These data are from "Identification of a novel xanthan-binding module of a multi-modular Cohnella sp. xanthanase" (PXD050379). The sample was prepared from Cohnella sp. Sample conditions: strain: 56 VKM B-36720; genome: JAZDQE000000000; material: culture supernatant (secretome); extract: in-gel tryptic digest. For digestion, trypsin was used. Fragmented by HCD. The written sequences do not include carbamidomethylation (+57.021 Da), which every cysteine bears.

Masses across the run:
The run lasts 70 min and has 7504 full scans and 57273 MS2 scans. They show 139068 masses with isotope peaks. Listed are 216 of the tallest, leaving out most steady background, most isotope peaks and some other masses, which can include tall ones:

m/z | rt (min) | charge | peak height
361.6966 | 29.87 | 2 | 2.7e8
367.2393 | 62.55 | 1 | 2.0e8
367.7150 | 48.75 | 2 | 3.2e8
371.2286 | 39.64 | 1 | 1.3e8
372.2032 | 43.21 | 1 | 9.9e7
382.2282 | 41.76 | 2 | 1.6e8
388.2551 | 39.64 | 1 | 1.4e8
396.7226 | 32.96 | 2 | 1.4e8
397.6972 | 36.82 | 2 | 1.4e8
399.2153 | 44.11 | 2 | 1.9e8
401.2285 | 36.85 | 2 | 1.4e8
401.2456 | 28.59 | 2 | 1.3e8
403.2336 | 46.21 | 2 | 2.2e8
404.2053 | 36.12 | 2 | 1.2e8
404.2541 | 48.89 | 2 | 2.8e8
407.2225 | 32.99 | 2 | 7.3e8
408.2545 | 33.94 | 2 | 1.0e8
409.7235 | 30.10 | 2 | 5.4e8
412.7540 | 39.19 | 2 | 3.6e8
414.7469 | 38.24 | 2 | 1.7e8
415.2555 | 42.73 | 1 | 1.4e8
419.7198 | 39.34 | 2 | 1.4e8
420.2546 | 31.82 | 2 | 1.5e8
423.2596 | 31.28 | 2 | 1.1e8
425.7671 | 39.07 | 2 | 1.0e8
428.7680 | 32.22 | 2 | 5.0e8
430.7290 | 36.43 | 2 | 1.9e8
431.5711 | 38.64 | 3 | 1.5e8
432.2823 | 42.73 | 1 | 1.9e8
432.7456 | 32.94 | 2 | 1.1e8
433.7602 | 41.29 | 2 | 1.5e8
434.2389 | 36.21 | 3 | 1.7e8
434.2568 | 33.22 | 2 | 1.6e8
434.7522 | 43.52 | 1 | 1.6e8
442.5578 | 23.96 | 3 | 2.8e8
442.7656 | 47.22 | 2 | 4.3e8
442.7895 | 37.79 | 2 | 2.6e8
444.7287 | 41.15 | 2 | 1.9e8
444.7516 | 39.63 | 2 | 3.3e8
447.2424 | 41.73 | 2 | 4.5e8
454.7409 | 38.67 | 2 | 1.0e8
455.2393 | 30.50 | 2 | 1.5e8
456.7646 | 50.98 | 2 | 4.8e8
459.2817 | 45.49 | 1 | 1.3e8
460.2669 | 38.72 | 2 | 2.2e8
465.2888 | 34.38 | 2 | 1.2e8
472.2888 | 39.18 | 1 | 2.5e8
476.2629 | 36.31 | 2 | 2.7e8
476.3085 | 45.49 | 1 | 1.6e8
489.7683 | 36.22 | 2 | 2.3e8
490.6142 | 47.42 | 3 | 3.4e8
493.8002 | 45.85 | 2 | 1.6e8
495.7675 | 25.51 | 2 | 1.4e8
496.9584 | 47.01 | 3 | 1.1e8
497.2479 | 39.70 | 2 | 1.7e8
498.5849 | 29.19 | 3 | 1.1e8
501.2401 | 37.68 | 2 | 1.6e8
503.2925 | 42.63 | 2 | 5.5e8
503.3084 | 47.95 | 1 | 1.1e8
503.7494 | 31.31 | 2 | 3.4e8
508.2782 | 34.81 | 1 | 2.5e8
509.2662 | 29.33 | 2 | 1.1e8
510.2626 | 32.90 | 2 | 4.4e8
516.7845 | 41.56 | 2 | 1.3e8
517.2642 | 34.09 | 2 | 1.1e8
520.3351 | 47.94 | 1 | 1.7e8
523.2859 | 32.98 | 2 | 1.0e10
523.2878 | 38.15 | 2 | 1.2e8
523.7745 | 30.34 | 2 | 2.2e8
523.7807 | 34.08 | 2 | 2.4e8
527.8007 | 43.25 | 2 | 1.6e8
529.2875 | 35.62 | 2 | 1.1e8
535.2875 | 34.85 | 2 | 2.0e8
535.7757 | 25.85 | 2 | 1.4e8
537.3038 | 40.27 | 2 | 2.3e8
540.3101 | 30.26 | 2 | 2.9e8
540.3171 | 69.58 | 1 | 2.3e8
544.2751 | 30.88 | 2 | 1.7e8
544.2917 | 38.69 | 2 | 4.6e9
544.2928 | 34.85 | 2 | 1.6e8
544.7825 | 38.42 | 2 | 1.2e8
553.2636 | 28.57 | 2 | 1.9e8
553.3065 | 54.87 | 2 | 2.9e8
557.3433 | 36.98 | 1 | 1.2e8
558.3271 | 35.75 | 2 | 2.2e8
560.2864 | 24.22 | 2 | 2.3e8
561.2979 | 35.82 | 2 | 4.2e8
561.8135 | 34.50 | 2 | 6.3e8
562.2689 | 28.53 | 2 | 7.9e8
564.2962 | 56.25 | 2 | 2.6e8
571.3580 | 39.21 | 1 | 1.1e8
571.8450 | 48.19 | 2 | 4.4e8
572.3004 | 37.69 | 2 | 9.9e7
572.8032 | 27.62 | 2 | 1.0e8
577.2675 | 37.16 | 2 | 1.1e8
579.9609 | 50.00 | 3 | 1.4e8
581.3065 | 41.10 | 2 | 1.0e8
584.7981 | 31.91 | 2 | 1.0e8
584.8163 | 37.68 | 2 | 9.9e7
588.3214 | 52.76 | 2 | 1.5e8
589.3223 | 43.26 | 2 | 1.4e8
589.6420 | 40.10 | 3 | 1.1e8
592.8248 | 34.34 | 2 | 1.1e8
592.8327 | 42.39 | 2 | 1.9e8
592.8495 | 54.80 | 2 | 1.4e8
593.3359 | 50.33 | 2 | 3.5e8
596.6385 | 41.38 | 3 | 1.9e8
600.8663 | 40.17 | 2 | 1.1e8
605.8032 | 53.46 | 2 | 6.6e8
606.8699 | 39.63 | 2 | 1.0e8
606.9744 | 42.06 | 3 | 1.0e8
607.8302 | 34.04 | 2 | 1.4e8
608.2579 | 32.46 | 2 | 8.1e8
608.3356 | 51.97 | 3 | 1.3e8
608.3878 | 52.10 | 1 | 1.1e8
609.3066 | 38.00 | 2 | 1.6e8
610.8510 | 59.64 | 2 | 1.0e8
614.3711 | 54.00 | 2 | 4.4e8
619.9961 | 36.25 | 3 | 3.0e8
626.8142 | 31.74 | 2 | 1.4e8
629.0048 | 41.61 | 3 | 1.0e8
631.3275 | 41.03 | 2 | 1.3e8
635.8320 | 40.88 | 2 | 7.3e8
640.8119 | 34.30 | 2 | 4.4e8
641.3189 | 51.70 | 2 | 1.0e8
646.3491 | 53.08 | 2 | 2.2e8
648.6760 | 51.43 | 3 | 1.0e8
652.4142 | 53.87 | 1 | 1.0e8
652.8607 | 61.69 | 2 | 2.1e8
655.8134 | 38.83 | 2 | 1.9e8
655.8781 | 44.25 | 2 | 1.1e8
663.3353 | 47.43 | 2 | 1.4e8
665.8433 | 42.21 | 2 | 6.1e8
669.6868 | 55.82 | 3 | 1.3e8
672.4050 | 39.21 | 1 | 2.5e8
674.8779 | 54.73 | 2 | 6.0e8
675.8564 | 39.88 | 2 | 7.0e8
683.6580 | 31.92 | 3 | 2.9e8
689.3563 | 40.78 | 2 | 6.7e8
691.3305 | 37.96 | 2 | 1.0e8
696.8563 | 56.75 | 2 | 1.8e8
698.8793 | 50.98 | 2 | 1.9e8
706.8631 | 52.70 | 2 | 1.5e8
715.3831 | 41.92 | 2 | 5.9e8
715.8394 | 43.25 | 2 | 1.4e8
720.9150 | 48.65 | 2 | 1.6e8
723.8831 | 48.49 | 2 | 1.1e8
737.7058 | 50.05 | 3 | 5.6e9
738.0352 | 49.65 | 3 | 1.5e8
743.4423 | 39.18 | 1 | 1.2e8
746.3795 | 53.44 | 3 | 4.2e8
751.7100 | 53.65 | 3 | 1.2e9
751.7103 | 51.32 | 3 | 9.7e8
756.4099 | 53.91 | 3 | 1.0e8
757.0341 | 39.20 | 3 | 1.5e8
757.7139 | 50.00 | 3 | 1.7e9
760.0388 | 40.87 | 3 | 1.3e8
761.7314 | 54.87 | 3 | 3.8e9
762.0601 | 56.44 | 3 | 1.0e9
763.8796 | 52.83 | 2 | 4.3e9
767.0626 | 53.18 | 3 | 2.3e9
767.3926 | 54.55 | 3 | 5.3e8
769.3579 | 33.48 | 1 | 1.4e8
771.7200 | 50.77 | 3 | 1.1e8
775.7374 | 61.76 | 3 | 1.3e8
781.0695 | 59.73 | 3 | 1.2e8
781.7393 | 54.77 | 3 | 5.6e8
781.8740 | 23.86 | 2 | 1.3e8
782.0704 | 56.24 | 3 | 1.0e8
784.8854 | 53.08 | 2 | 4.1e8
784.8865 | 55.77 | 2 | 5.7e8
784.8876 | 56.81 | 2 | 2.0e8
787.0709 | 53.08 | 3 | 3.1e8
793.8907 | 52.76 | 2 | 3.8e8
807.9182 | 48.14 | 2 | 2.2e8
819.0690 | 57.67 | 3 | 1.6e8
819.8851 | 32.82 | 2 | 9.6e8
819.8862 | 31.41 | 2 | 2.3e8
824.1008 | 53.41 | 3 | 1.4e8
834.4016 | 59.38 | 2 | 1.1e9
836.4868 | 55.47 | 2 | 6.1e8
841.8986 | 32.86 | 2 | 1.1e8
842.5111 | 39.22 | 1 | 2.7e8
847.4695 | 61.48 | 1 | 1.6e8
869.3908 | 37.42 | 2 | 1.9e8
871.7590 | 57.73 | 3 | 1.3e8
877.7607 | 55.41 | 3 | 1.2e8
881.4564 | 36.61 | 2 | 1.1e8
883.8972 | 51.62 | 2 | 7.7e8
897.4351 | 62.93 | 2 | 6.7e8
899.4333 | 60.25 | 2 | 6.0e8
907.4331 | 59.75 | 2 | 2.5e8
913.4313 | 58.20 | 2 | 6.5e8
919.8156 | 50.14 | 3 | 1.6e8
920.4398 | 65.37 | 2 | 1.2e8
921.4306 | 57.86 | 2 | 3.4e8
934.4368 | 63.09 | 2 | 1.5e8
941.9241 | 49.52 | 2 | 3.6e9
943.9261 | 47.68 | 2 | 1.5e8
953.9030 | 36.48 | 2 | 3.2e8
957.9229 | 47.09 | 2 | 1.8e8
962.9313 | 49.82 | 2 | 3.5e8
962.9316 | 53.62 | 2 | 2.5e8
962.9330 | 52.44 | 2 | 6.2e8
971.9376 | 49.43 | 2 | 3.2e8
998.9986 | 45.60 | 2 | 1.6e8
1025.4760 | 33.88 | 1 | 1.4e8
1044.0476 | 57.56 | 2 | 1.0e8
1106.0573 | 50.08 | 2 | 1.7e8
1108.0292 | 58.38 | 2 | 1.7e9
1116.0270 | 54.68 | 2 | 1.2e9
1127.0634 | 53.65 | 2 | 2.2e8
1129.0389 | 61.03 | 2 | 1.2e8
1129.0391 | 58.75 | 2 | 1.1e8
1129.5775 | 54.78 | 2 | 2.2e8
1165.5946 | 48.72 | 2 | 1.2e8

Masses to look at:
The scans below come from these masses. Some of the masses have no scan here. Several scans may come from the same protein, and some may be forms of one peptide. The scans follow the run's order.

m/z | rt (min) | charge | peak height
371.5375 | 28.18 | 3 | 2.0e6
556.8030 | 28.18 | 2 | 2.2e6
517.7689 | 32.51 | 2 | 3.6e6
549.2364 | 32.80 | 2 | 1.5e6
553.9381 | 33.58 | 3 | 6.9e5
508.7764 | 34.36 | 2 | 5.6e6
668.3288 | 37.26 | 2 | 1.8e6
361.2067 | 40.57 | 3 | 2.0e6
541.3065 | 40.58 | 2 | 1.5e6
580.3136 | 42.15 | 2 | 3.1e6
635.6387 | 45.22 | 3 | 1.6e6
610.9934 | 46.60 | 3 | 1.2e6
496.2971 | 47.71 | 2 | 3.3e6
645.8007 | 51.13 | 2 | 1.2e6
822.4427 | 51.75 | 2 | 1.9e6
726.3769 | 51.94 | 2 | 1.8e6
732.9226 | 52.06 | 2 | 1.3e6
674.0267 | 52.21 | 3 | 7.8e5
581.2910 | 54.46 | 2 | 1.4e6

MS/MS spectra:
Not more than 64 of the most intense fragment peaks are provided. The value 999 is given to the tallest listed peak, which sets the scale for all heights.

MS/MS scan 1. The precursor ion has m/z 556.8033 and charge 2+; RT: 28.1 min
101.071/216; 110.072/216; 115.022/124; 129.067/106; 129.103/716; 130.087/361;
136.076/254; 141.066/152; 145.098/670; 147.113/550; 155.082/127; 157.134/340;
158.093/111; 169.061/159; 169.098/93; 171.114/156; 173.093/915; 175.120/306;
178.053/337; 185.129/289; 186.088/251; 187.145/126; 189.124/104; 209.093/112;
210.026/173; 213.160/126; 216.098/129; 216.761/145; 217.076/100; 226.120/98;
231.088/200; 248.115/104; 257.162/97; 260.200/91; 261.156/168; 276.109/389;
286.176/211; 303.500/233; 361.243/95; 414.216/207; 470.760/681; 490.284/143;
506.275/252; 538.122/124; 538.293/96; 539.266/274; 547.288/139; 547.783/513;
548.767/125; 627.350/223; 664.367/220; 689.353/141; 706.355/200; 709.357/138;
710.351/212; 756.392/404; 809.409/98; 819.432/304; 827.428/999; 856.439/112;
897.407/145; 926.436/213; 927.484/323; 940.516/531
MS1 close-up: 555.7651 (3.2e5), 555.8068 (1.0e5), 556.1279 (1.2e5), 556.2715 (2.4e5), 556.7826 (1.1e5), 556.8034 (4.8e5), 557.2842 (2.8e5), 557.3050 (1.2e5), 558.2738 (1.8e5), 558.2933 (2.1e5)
Candidate: TAIAEHETLK
Reliability: 99%
Close rivals: none
From: serine-type D-Ala-D-Ala carboxypeptidase (KB449_30670, A0ABT6TR75, Cohnella hashimotonis)
Matched peaks:
147.113,y1
260.200,y2
361.243,y3
490.284,y4
627.350,y5
756.392,y6
827.428,y7
414.216,y7²⁺
940.516,y8
470.760,y8²⁺
506.275,y9²⁺
173.093,b2
286.176,b3
129.103,y1-H2O
130.087,y1-NH3
809.409,y7-H2O
155.082,b2-H2O
145.098,a2
157.134,internal-AI-CO
185.129,internal-AI
110.072,H immonium

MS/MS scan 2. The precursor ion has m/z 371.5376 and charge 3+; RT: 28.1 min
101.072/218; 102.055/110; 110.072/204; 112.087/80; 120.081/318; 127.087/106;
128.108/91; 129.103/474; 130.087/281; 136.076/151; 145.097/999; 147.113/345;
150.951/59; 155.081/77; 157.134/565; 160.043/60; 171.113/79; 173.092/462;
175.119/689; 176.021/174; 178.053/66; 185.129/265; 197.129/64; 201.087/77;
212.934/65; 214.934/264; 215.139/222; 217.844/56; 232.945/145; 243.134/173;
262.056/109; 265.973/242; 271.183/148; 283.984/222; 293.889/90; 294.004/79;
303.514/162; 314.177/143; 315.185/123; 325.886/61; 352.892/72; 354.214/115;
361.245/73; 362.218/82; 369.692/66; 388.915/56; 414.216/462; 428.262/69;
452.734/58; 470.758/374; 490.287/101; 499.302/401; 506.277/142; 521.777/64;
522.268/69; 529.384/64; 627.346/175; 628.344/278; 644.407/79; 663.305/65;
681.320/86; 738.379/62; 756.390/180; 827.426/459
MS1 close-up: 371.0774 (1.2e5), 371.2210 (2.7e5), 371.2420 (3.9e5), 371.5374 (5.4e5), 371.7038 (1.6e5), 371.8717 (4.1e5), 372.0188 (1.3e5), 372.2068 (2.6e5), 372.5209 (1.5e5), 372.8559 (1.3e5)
The same neutral mass as scan 1, in a different charge state and at about the same time. The peaks in common include scan 1's y3, y4, y5, y6, y7, y7²⁺, y8²⁺ and y9²⁺.
Candidate: TAIAEHETLK
Reliability: 99%
Close rivals: none
From: serine-type D-Ala-D-Ala carboxypeptidase (KB449_30670, A0ABT6TR75, Cohnella hashimotonis)
Matched peaks:
147.113,y1
361.245,y3
490.287,y4
627.346,y5
314.177,y5²⁺
756.390,y6
827.426,y7
414.216,y7²⁺
470.758,y8²⁺
506.277,y9²⁺
173.092,b2
129.103,y1-H2O
130.087,y1-NH3
738.379,y6-H2O
369.692,y6-H2O²⁺
155.081,b2-H2O
145.097,a2
102.055,E immonium
110.072,H immonium

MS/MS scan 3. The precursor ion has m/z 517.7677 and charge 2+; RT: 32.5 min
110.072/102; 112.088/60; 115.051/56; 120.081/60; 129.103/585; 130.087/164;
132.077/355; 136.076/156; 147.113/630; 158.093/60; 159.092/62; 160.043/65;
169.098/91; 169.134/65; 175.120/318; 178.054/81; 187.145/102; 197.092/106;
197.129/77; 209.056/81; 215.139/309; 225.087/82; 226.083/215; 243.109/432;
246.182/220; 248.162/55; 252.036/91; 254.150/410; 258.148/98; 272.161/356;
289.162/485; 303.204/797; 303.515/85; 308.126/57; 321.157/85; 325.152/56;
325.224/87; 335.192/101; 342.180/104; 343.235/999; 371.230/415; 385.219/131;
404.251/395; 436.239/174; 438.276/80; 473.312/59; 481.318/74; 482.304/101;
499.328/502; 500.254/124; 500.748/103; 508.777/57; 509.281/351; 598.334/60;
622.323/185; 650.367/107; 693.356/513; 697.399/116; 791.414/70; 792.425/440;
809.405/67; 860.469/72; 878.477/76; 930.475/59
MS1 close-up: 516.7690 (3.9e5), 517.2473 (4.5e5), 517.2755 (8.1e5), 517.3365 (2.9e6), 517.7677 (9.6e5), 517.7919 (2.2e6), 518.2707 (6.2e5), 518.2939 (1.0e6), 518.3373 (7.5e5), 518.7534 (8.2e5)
Candidate: NQVAWTSTK
Reliability: 99%
Close rivals: none
From: Carbamoyl phosphate synthase small chain (carA, A0ABT6TI76, Cohnella hashimotonis)
Matched peaks:
147.113,y1
248.162,y2
335.192,y3
436.239,y4
622.323,y5
693.356,y6
792.425,y7
243.109,b2
342.180,b3
129.103,y1-H2O
130.087,y1-NH3
226.083,b2-NH3
325.152,b3-NH3
159.092,W immonium

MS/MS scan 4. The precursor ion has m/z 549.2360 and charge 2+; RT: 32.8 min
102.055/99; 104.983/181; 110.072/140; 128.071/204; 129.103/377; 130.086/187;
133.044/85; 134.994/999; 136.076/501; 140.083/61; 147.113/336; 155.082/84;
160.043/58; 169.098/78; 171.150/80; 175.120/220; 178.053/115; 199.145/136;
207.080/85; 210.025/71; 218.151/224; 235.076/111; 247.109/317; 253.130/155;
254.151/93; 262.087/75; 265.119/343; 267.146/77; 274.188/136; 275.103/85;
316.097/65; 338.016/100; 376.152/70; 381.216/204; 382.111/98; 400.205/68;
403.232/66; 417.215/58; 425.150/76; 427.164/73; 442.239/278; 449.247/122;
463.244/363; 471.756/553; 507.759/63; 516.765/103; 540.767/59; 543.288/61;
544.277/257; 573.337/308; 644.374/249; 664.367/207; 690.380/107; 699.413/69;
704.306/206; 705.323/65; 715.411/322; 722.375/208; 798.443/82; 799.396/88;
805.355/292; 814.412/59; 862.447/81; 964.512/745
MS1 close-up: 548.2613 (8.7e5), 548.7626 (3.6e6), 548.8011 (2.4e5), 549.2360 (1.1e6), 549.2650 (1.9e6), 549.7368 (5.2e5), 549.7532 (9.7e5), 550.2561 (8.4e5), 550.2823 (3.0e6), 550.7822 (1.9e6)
Candidate: EYTCYYAK
Reliability: 99%
Close rivals: none
From: Pitrilysin family protein (KB449_14385, A0ABT6TH41, Cohnella hashimotonis)
Matched peaks:
147.113,y1
218.151,y2
381.216,y3
544.277,y4
704.306,y5
805.355,y6
129.103,y1-H2O
130.086,y1-NH3
275.103,b2-H2O
376.152,b3-H2O
102.055,a1
265.119,a2
425.150,internal-YTC
133.044,C(cam) immonium
136.076,Y immonium

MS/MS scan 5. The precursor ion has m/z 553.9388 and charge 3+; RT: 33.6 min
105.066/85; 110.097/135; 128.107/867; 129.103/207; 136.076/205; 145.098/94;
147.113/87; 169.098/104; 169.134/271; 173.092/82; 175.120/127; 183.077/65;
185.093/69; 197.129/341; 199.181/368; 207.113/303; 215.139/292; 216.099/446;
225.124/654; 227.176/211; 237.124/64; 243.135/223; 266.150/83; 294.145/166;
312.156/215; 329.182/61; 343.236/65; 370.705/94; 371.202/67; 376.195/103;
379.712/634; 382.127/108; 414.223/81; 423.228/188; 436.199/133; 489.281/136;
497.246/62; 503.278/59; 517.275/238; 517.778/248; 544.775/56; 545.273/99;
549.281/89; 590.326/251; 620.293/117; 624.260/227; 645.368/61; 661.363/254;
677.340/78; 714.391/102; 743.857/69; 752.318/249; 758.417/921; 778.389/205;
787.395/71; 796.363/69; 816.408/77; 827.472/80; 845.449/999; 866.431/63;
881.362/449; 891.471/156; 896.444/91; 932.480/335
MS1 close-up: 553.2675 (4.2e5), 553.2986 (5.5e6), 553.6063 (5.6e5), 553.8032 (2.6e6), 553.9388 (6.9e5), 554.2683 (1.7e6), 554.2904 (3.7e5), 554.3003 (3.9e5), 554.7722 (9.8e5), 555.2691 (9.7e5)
Candidate: ATYTYKDPVTQEDK as its M+1 isotope
Reliability: 30%
Close rivals: none of these (70%)
From: serine-type D-Ala-D-Ala carboxypeptidase (KB449_30670, A0ABT6TR75, Cohnella hashimotonis), if the peptide is right
Matched peaks:
147.113,y1
620.293,y5
816.408,y7
743.857,y12²⁺
173.092,b2
129.103,y1-H2O
145.098,a2
136.076,Y immonium

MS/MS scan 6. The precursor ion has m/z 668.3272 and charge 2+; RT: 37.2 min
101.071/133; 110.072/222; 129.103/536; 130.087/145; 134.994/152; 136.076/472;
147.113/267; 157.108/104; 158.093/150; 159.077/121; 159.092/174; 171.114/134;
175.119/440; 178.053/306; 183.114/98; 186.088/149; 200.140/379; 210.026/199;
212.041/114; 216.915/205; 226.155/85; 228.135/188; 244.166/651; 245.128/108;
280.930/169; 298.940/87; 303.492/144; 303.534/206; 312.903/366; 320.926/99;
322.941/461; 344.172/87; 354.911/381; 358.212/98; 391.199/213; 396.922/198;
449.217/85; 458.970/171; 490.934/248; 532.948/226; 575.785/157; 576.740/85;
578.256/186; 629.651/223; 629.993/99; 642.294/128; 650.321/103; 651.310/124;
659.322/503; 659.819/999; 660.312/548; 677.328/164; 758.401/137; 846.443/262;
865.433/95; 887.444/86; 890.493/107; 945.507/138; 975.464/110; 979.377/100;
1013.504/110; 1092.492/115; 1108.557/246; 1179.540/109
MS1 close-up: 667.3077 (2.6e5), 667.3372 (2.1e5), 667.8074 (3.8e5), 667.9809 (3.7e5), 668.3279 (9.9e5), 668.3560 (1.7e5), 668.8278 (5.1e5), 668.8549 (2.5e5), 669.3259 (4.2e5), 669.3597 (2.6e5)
Candidate: RYEEVPSNWR
Reliability: 99%
Close rivals: none
From: Carbamoyl phosphate synthase small chain (carA, A0ABT6TI76, Cohnella hashimotonis)
Matched peaks:
175.119,y1
659.322,y5
758.401,y6
887.444,y7
1179.540,y9
449.217,b3
578.256,b4
677.328,b5
975.464,b8
157.108,y1-H2O
158.093,y1-NH3
344.172,y2-NH3
642.294,y5-NH3
660.312,b5-NH3
659.819,p-NH3²⁺
136.076,Y immonium
159.092,W immonium

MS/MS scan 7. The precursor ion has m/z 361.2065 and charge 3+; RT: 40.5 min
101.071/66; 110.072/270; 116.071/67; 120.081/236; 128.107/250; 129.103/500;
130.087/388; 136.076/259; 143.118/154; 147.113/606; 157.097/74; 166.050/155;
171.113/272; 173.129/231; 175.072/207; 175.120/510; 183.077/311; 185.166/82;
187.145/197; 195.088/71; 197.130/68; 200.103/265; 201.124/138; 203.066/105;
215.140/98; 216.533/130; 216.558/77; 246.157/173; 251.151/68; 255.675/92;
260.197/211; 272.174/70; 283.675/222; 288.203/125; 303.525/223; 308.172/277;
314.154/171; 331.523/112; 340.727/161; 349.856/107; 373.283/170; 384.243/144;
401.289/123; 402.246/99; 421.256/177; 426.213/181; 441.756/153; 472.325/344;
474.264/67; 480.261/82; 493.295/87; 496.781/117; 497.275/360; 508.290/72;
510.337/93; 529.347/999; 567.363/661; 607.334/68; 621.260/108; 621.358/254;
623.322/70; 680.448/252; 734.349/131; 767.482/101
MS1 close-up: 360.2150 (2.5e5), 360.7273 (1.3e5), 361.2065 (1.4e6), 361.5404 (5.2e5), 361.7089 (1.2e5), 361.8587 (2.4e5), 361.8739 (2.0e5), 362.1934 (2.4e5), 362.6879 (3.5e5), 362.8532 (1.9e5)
Candidate: AQDSLGHLLK
Reliability: 99%
Close rivals: none
From: Carbamoyl phosphate synthase small chain (carA, A0ABT6TI76, Cohnella hashimotonis)
Matched peaks:
147.113,y1
260.197,y2
373.283,y3
187.145,y3²⁺
510.337,y4
255.675,y4²⁺
567.363,y5
680.448,y6
340.727,y6²⁺
767.482,y7
384.243,y7²⁺
441.756,y8²⁺
200.103,b2
129.103,y1-H2O
130.087,y1-NH3
496.781,y9-H2O²⁺
497.275,y9-NH3²⁺
183.077,b2-NH3
308.172,internal-LGH
421.256,internal-LGHL
101.071,Q immonium
110.072,H immonium

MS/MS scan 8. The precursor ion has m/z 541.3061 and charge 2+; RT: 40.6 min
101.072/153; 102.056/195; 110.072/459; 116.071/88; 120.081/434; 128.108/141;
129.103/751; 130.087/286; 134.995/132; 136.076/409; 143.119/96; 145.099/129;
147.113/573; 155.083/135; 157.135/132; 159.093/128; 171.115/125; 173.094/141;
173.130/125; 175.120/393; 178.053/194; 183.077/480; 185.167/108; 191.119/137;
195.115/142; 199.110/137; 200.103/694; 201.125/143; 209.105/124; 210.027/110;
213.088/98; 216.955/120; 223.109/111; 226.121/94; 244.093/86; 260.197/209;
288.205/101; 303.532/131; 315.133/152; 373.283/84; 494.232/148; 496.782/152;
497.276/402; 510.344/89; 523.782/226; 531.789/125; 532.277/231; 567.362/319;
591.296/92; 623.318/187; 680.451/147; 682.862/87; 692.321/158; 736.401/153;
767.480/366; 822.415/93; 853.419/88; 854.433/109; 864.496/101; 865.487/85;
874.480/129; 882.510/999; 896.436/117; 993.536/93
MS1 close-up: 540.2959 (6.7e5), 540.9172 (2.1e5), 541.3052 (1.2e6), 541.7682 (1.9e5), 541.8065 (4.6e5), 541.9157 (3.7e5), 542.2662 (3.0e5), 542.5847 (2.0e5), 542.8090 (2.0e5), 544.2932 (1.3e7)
Same neutral mass as scan 7, at another charge and at about the same time. The peaks in common include scan 7's b2, y1, y2, y3, y4, y5, y6 and y7.
Candidate: AQDSLGHLLK
Reliability: 99%
Close rivals: none
From: Carbamoyl phosphate synthase small chain (carA, A0ABT6TI76, Cohnella hashimotonis)
Matched peaks:
147.113,y1
260.197,y2
373.283,y3
510.344,y4
567.362,y5
680.451,y6
767.480,y7
882.510,y8
200.103,b2
315.133,b3
822.415,b8
129.103,y1-H2O
130.087,y1-NH3
864.496,y8-H2O
865.487,y8-NH3
993.536,y9-NH3
496.782,y9-H2O²⁺
497.276,y9-NH3²⁺
183.077,b2-NH3
143.119,internal-LG-CO
171.115,internal-LG
173.130,internal-SL-CO
201.125,internal-SL
244.093,internal-QD
101.072,Q immonium
110.072,H immonium

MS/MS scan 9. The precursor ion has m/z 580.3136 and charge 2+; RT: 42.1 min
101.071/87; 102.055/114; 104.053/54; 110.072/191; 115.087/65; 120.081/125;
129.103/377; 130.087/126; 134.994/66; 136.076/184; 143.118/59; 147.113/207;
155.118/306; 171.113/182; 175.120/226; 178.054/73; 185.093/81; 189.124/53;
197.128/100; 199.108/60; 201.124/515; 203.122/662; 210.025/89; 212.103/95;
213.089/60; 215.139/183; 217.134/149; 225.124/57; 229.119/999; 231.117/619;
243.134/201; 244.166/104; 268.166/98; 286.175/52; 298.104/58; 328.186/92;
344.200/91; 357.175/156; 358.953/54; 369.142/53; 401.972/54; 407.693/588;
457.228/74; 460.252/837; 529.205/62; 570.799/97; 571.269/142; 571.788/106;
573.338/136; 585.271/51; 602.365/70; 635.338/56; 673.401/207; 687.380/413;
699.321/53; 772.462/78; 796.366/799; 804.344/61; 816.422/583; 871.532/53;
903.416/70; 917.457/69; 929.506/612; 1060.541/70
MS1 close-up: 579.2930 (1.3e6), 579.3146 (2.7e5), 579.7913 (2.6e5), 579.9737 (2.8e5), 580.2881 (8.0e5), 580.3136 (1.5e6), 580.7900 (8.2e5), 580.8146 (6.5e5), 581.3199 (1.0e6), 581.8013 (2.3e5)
Candidate: VMIENIPTSR
Reliability: 99%
Close rivals: none
From: Pitrilysin family protein (KB449_14385, A0ABT6TH41, Cohnella hashimotonis)
Matched peaks:
175.120,y1
460.252,y4
573.338,y5
687.380,y6
816.422,y7
929.506,y8
1060.541,y9
231.117,b2
344.200,b3
203.122,a2
357.175,internal-IEN
102.055,E immonium
104.053,M immonium

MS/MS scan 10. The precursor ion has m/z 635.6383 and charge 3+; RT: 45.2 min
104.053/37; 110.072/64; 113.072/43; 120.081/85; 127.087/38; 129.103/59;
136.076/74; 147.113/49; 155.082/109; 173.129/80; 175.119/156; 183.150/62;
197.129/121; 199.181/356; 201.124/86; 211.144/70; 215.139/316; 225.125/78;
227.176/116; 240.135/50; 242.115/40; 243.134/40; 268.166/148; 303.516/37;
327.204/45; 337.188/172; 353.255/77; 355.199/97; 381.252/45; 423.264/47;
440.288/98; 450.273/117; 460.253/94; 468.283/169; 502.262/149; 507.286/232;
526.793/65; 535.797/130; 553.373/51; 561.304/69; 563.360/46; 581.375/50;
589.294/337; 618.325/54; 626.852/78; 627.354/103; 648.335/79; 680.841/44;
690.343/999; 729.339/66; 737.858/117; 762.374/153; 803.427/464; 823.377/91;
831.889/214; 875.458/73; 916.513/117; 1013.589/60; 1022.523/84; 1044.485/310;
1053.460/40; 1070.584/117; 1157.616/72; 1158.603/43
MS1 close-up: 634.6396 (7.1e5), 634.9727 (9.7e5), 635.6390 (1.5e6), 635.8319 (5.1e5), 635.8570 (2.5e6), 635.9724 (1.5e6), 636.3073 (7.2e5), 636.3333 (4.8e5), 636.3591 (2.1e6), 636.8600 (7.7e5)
Candidate: QLGMNDSHFINSTGLDR
Reliability: 90%
Close rivals: none
From: serine-type D-Ala-D-Ala carboxypeptidase (KB449_30670, A0ABT6TR75, Cohnella hashimotonis)
Matched peaks:
175.119,y1
460.253,y4
561.304,y5
648.335,y6
762.374,y7
875.458,y8
1022.523,y9
729.339,y13-H2O²⁺
823.377,y15-H2O²⁺
225.125,b2-NH3
104.053,M immonium
110.072,H immonium
120.081,F immonium

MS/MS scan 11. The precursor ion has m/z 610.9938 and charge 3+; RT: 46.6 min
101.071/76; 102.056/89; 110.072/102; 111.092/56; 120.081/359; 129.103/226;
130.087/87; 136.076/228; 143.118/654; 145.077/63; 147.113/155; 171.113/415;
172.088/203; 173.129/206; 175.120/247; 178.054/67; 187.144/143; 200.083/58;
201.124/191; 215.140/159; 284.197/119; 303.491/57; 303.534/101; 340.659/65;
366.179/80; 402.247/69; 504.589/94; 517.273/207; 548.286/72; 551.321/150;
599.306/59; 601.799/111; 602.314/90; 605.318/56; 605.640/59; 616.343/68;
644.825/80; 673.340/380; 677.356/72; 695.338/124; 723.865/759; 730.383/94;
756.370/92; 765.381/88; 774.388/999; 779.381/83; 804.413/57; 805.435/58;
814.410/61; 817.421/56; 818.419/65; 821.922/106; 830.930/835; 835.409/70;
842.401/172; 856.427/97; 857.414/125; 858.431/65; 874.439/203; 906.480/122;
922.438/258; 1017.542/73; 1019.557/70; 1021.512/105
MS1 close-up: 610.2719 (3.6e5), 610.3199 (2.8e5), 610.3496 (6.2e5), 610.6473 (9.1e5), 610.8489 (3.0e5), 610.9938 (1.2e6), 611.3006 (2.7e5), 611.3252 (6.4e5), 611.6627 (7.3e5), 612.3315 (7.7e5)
Candidate: GILTTGSERVE(me)ELQER
Reliability: 10%
Close rivals: GILTTGSERVEE(me)LQER (10%); GILTTGSERVEELQE(me)R (10%); none of these (70%)
The site of the modification is ambiguous.
From: Carbamoyl phosphate synthase small chain (carA, A0ABT6TI76, Cohnella hashimotonis), if the peptide is right
Matched peaks (top candidate):
175.120,y1
644.825,y10²⁺
673.340,y11²⁺
723.865,y12²⁺
774.388,y13²⁺
830.930,y14²⁺
171.113,b2
284.197,b3
765.381,y13-H2O²⁺
821.922,y14-H2O²⁺
143.118,a2
605.318,p-NH3³⁺
187.144,internal-LT-CO
215.140,internal-LT
101.071,Q immonium
102.056,E immonium

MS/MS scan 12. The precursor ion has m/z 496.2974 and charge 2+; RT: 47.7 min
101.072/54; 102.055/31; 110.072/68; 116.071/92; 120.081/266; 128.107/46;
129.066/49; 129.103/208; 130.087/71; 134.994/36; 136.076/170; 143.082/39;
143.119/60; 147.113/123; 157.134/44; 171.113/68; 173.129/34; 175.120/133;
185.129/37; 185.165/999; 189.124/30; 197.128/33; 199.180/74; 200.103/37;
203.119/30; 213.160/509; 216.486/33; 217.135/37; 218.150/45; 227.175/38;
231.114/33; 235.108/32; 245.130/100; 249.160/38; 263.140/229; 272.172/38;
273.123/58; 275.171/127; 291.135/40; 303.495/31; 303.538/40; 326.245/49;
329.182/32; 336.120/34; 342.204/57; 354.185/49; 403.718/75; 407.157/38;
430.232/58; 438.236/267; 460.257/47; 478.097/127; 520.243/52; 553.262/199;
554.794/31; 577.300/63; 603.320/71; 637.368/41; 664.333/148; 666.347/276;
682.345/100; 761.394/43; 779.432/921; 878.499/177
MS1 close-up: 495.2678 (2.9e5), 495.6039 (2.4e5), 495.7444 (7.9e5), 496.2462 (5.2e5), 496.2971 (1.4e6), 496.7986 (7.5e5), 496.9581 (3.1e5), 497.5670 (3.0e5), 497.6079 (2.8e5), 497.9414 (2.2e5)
Candidate: IVLIDYGAK
Reliability: 99%
Close rivals: none
From: Carbamoyl phosphate synthase small chain (carA, A0ABT6TI76, Cohnella hashimotonis)
Matched peaks:
147.113,y1
218.150,y2
275.171,y3
438.236,y4
553.262,y5
666.347,y6
779.432,y7
878.499,y8
213.160,b2
326.245,b3
129.103,y1-H2O
130.087,y1-NH3
185.165,a2
101.072,internal-GA-CO
129.066,internal-GA
199.180,internal-LI-CO
227.175,internal-LI
336.120,internal-DYG
342.204,internal-LID
407.157,internal-DYGA
136.076,Y immonium

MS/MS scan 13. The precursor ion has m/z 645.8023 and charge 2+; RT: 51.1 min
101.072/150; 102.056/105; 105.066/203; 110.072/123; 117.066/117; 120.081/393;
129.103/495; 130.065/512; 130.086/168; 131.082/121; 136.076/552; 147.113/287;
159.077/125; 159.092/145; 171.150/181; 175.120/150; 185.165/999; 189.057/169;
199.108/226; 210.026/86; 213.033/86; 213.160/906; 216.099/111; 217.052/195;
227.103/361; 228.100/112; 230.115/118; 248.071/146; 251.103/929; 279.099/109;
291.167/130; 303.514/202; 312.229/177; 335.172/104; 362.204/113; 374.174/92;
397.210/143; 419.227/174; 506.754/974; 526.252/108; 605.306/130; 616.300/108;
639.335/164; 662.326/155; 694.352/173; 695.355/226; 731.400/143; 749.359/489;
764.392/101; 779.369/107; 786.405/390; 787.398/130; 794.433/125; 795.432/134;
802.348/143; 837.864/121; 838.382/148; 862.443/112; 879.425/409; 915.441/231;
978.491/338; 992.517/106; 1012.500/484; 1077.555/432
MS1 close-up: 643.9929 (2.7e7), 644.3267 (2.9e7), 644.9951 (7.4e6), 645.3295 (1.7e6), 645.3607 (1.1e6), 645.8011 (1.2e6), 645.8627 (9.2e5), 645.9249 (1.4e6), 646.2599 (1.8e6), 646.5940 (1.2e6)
Candidate: DYPEFLEYSK
Reliability: 99%
Close rivals: none
From: serine-type D-Ala-D-Ala carboxypeptidase (KB449_30670, A0ABT6TR75, Cohnella hashimotonis)
Matched peaks:
147.113,y1
397.210,y3
526.252,y4
639.335,y5
786.405,y6
915.441,y7
1012.500,y8
506.754,y8²⁺
279.099,b2
129.103,y1-H2O
130.086,y1-NH3
251.103,a2
374.174,internal-PEF
616.300,internal-PEFLE
102.056,E immonium
120.081,F immonium
136.076,Y immonium

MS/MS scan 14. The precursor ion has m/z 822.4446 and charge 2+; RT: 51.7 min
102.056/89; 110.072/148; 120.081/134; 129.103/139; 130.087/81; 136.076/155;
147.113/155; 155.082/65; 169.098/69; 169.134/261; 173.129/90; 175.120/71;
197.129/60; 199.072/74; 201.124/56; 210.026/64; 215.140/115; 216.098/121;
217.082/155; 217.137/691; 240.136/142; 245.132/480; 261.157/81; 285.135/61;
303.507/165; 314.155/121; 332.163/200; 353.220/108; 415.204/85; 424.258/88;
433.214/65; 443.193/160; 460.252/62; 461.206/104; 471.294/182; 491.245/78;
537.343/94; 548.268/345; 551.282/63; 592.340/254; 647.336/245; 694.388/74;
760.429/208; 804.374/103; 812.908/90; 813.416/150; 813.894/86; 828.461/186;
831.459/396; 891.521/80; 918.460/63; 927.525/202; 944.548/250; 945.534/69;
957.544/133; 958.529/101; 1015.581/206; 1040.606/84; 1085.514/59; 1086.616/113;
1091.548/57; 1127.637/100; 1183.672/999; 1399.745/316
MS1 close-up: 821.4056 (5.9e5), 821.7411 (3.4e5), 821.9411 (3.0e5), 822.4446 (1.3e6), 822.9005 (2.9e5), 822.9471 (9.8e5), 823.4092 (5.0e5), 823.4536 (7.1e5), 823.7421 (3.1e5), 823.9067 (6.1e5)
Candidate: IMSQ(deam)PAALALVGSQEK
Reliability: 99%
Close rivals: none
From: Pitrilysin family protein (KB449_14385, A0ABT6TH41, Cohnella hashimotonis)
Matched peaks:
147.113,y1
491.245,y4
548.268,y5
647.336,y6
760.429,y7
831.459,y8
944.548,y9
1015.581,y10
1086.616,y11
1183.672,y12
592.340,y12²⁺
1399.745,y14
245.132,b2
332.163,b3
461.206,b4
813.416,b8
129.103,y1-H2O
130.087,y1-NH3
927.525,y9-NH3
314.155,b3-H2O
443.193,b4-H2O
217.137,a2
433.214,a4
169.098,internal-PA
199.072,internal-SQ(deam)-H2O
216.098,internal-SQ
217.082,internal-SQ(deam)
240.136,internal-PAA
353.220,internal-PAAL
424.258,internal-PAALA
537.343,internal-PAALAL
102.056,E immonium

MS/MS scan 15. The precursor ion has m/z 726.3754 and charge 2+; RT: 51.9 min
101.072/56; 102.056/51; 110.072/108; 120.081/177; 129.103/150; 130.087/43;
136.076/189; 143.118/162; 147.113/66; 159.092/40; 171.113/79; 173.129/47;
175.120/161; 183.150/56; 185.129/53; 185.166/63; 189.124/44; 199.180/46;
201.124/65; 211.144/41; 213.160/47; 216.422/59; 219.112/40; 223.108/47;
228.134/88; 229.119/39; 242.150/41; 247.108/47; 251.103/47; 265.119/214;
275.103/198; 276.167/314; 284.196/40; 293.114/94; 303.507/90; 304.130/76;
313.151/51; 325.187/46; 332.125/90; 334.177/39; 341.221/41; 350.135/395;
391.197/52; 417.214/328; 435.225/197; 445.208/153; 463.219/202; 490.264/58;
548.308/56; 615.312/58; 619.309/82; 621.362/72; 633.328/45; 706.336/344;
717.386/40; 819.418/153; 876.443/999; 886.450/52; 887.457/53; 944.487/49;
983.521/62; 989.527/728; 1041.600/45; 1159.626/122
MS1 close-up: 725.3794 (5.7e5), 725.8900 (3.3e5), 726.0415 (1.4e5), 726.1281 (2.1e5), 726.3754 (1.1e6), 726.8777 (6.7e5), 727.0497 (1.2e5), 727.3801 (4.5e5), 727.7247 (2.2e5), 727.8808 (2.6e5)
Candidate: EYGIIGISEVDTR
Reliability: 99%
Close rivals: none
From: Carbamoyl phosphate synthase small chain (carA, A0ABT6TI76, Cohnella hashimotonis)
Matched peaks:
175.120,y1
276.167,y2
391.197,y3
490.264,y4
619.309,y5
706.336,y6
819.418,y7
876.443,y8
989.527,y9
1159.626,y11
293.114,b2
350.135,b3
463.219,b4
633.328,b6
275.103,b2-H2O
332.125,b3-H2O
445.208,b4-H2O
615.312,b6-H2O
102.056,a1
265.119,a2
435.225,a4
143.118,internal-GI-CO
171.113,internal-GI
173.129,internal-IS-CO
201.124,internal-IS
229.119,internal-EV
284.196,internal-GII
334.177,internal-YGI
341.221,internal-GIIG
136.076,Y immonium

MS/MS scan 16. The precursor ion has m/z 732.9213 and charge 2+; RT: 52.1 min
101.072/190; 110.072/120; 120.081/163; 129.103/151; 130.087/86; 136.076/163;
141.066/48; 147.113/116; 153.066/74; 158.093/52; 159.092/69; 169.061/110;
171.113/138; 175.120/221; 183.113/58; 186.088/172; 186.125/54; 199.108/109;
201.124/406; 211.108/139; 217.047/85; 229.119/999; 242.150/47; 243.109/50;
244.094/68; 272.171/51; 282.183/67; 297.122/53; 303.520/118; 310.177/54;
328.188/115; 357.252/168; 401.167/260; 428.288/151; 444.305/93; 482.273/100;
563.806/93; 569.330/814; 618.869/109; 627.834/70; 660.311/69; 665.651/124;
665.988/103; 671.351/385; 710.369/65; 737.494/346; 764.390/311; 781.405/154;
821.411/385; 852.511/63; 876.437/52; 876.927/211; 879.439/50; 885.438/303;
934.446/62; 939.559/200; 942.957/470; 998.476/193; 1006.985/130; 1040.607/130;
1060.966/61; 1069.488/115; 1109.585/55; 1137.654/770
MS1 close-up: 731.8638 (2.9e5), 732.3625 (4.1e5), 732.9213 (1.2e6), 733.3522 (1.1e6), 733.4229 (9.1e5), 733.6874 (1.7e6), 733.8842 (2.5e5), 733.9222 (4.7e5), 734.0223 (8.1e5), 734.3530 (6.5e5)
Candidate: EVVPTSDPLVAPLK
Reliability: 99%
Close rivals: none
From: serine-type D-Ala-D-Ala carboxypeptidase (KB449_30670, A0ABT6TR75, Cohnella hashimotonis)
Matched peaks:
147.113,y1
357.252,y3
428.288,y4
737.494,y7
939.559,y9
1040.607,y10
1137.654,y11
569.330,y11²⁺
618.869,y12²⁺
229.119,b2
328.188,b3
129.103,y1-H2O
130.087,y1-NH3
211.108,b2-H2O
310.177,b3-H2O
201.124,a2
171.113,internal-VA
199.108,internal-PT
282.183,internal-APL
401.167,internal-PTSD

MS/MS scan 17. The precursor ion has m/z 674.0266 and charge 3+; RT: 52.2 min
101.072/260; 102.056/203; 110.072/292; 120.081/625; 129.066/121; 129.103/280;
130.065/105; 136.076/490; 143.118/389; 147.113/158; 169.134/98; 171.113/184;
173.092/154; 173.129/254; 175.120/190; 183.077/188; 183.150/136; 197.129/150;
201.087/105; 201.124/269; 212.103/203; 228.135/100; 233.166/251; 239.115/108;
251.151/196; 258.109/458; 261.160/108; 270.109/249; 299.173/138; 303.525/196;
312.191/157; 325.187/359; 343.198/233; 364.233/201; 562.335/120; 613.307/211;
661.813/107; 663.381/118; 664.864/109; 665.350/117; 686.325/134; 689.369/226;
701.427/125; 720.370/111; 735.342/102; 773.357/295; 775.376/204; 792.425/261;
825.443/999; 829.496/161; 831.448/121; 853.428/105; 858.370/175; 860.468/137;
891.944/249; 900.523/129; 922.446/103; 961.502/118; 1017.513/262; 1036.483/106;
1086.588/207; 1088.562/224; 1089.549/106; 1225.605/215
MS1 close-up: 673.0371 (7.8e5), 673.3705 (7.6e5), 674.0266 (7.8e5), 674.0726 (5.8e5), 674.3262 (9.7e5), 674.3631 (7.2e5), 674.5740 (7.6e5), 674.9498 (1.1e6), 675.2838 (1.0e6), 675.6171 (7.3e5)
Candidate: EAGIPITIHAGEAAGPFNVR
Reliability: 99%
Close rivals: none
From: adenosine deaminase (add, A0ABT6TEQ9, Cohnella hashimotonis)
Matched peaks:
175.120,y1
689.369,y6
831.448,y8
1017.513,y10
1225.605,y12
613.307,y12²⁺
720.370,y14²⁺
825.443,y16²⁺
201.087,b2
258.109,b3
183.077,b2-H2O
102.056,a1
173.092,a2
312.191,internal-PIT
562.335,internal-PITIH
110.072,H immonium
120.081,F immonium

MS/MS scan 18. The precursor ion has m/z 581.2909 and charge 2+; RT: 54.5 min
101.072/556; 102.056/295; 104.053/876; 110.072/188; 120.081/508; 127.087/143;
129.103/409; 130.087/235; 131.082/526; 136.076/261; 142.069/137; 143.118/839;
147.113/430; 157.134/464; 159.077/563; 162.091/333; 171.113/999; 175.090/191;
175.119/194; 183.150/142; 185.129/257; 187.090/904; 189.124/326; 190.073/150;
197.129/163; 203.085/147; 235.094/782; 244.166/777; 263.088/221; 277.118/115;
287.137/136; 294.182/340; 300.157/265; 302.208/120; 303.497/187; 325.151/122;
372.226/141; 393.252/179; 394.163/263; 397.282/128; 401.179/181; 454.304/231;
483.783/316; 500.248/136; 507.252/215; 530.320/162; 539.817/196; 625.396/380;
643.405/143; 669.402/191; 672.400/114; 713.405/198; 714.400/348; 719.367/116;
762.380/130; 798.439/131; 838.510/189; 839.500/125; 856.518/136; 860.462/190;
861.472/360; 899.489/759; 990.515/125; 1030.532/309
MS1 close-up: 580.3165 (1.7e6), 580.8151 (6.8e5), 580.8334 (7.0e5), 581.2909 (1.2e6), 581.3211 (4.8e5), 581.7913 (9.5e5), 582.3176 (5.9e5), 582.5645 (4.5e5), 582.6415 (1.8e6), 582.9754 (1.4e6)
Candidate: MMTEYLVFK
Reliability: 99%
Close rivals: none
From: serine-type D-Ala-D-Ala carboxypeptidase (KB449_30670, A0ABT6TR75, Cohnella hashimotonis)
Matched peaks:
147.113,y1
294.182,y2
393.252,y3
669.402,y5
798.439,y6
899.489,y7
1030.532,y8
263.088,b2
129.103,y1-H2O
130.087,y1-NH3
507.252,y8-NH3²⁺
235.094,a2
394.163,internal-TEY
102.056,E immonium
104.053,M immonium
120.081,F immonium
136.076,Y immonium

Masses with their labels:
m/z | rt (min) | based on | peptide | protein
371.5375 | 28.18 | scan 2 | TAIAEHETLK | serine-type D-Ala-D-Ala carboxypeptidase (A0ABT6TR75)
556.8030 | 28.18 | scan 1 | TAIAEHETLK | serine-type D-Ala-D-Ala carboxypeptidase (A0ABT6TR75)
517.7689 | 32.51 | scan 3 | NQVAWTSTK | carA
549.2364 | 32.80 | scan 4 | EYTCYYAK | Pitrilysin family protein (A0ABT6TH41)
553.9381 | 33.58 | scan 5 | ATYTYKDPVTQEDK as its M+1 isotope (only a guess) | serine-type D-Ala-D-Ala carboxypeptidase (A0ABT6TR75), if the peptide is right
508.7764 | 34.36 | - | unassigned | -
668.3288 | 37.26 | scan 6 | RYEEVPSNWR | carA
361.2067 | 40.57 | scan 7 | AQDSLGHLLK | carA
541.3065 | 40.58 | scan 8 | AQDSLGHLLK | carA
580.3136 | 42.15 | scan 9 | VMIENIPTSR | Pitrilysin family protein (A0ABT6TH41)
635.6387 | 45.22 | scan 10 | QLGMNDSHFINSTGLDR | serine-type D-Ala-D-Ala carboxypeptidase (A0ABT6TR75)
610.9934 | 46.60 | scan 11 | GILTTGSERVE(me)ELQER (only a guess) | carA, if the peptide is right
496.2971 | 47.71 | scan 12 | IVLIDYGAK | carA
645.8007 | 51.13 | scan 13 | DYPEFLEYSK | serine-type D-Ala-D-Ala carboxypeptidase (A0ABT6TR75)
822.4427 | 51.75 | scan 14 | IMSQ(deam)PAALALVGSQEK | Pitrilysin family protein (A0ABT6TH41)
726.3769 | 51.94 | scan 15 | EYGIIGISEVDTR | carA
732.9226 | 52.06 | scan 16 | EVVPTSDPLVAPLK | serine-type D-Ala-D-Ala carboxypeptidase (A0ABT6TR75)
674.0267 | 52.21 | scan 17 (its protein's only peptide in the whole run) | EAGIPITIHAGEAAGPFNVR | add (rests on one peptide)
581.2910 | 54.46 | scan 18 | MMTEYLVFK | serine-type D-Ala-D-Ala carboxypeptidase (A0ABT6TR75)

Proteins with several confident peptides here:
- Scans 1, 2, 10, 13, 16 and 18: 5 peptides of serine-type D-Ala-D-Ala carboxypeptidase (KB449_30670, A0ABT6TR75, Cohnella hashimotonis). These scans cover residues 82-90, 167-183, 216-225, 330-339 and 372-385 of its 446 residues. Scan 5 may belong here too.
- Scans 3, 6, 7, 8, 12 and 15: 5 peptides of Carbamoyl phosphate synthase small chain (carA, A0ABT6TI76, Cohnella hashimotonis). These scans cover residues 82-114, 152-160 and 172-180 of its 381 residues. Scan 11 may belong here too.
- Scans 4, 9 and 14: 3 peptides of Pitrilysin family protein (KB449_14385, A0ABT6TH41, Cohnella hashimotonis). These scans cover residues 12-21, 81-88 and 390-405 of its 426 residues.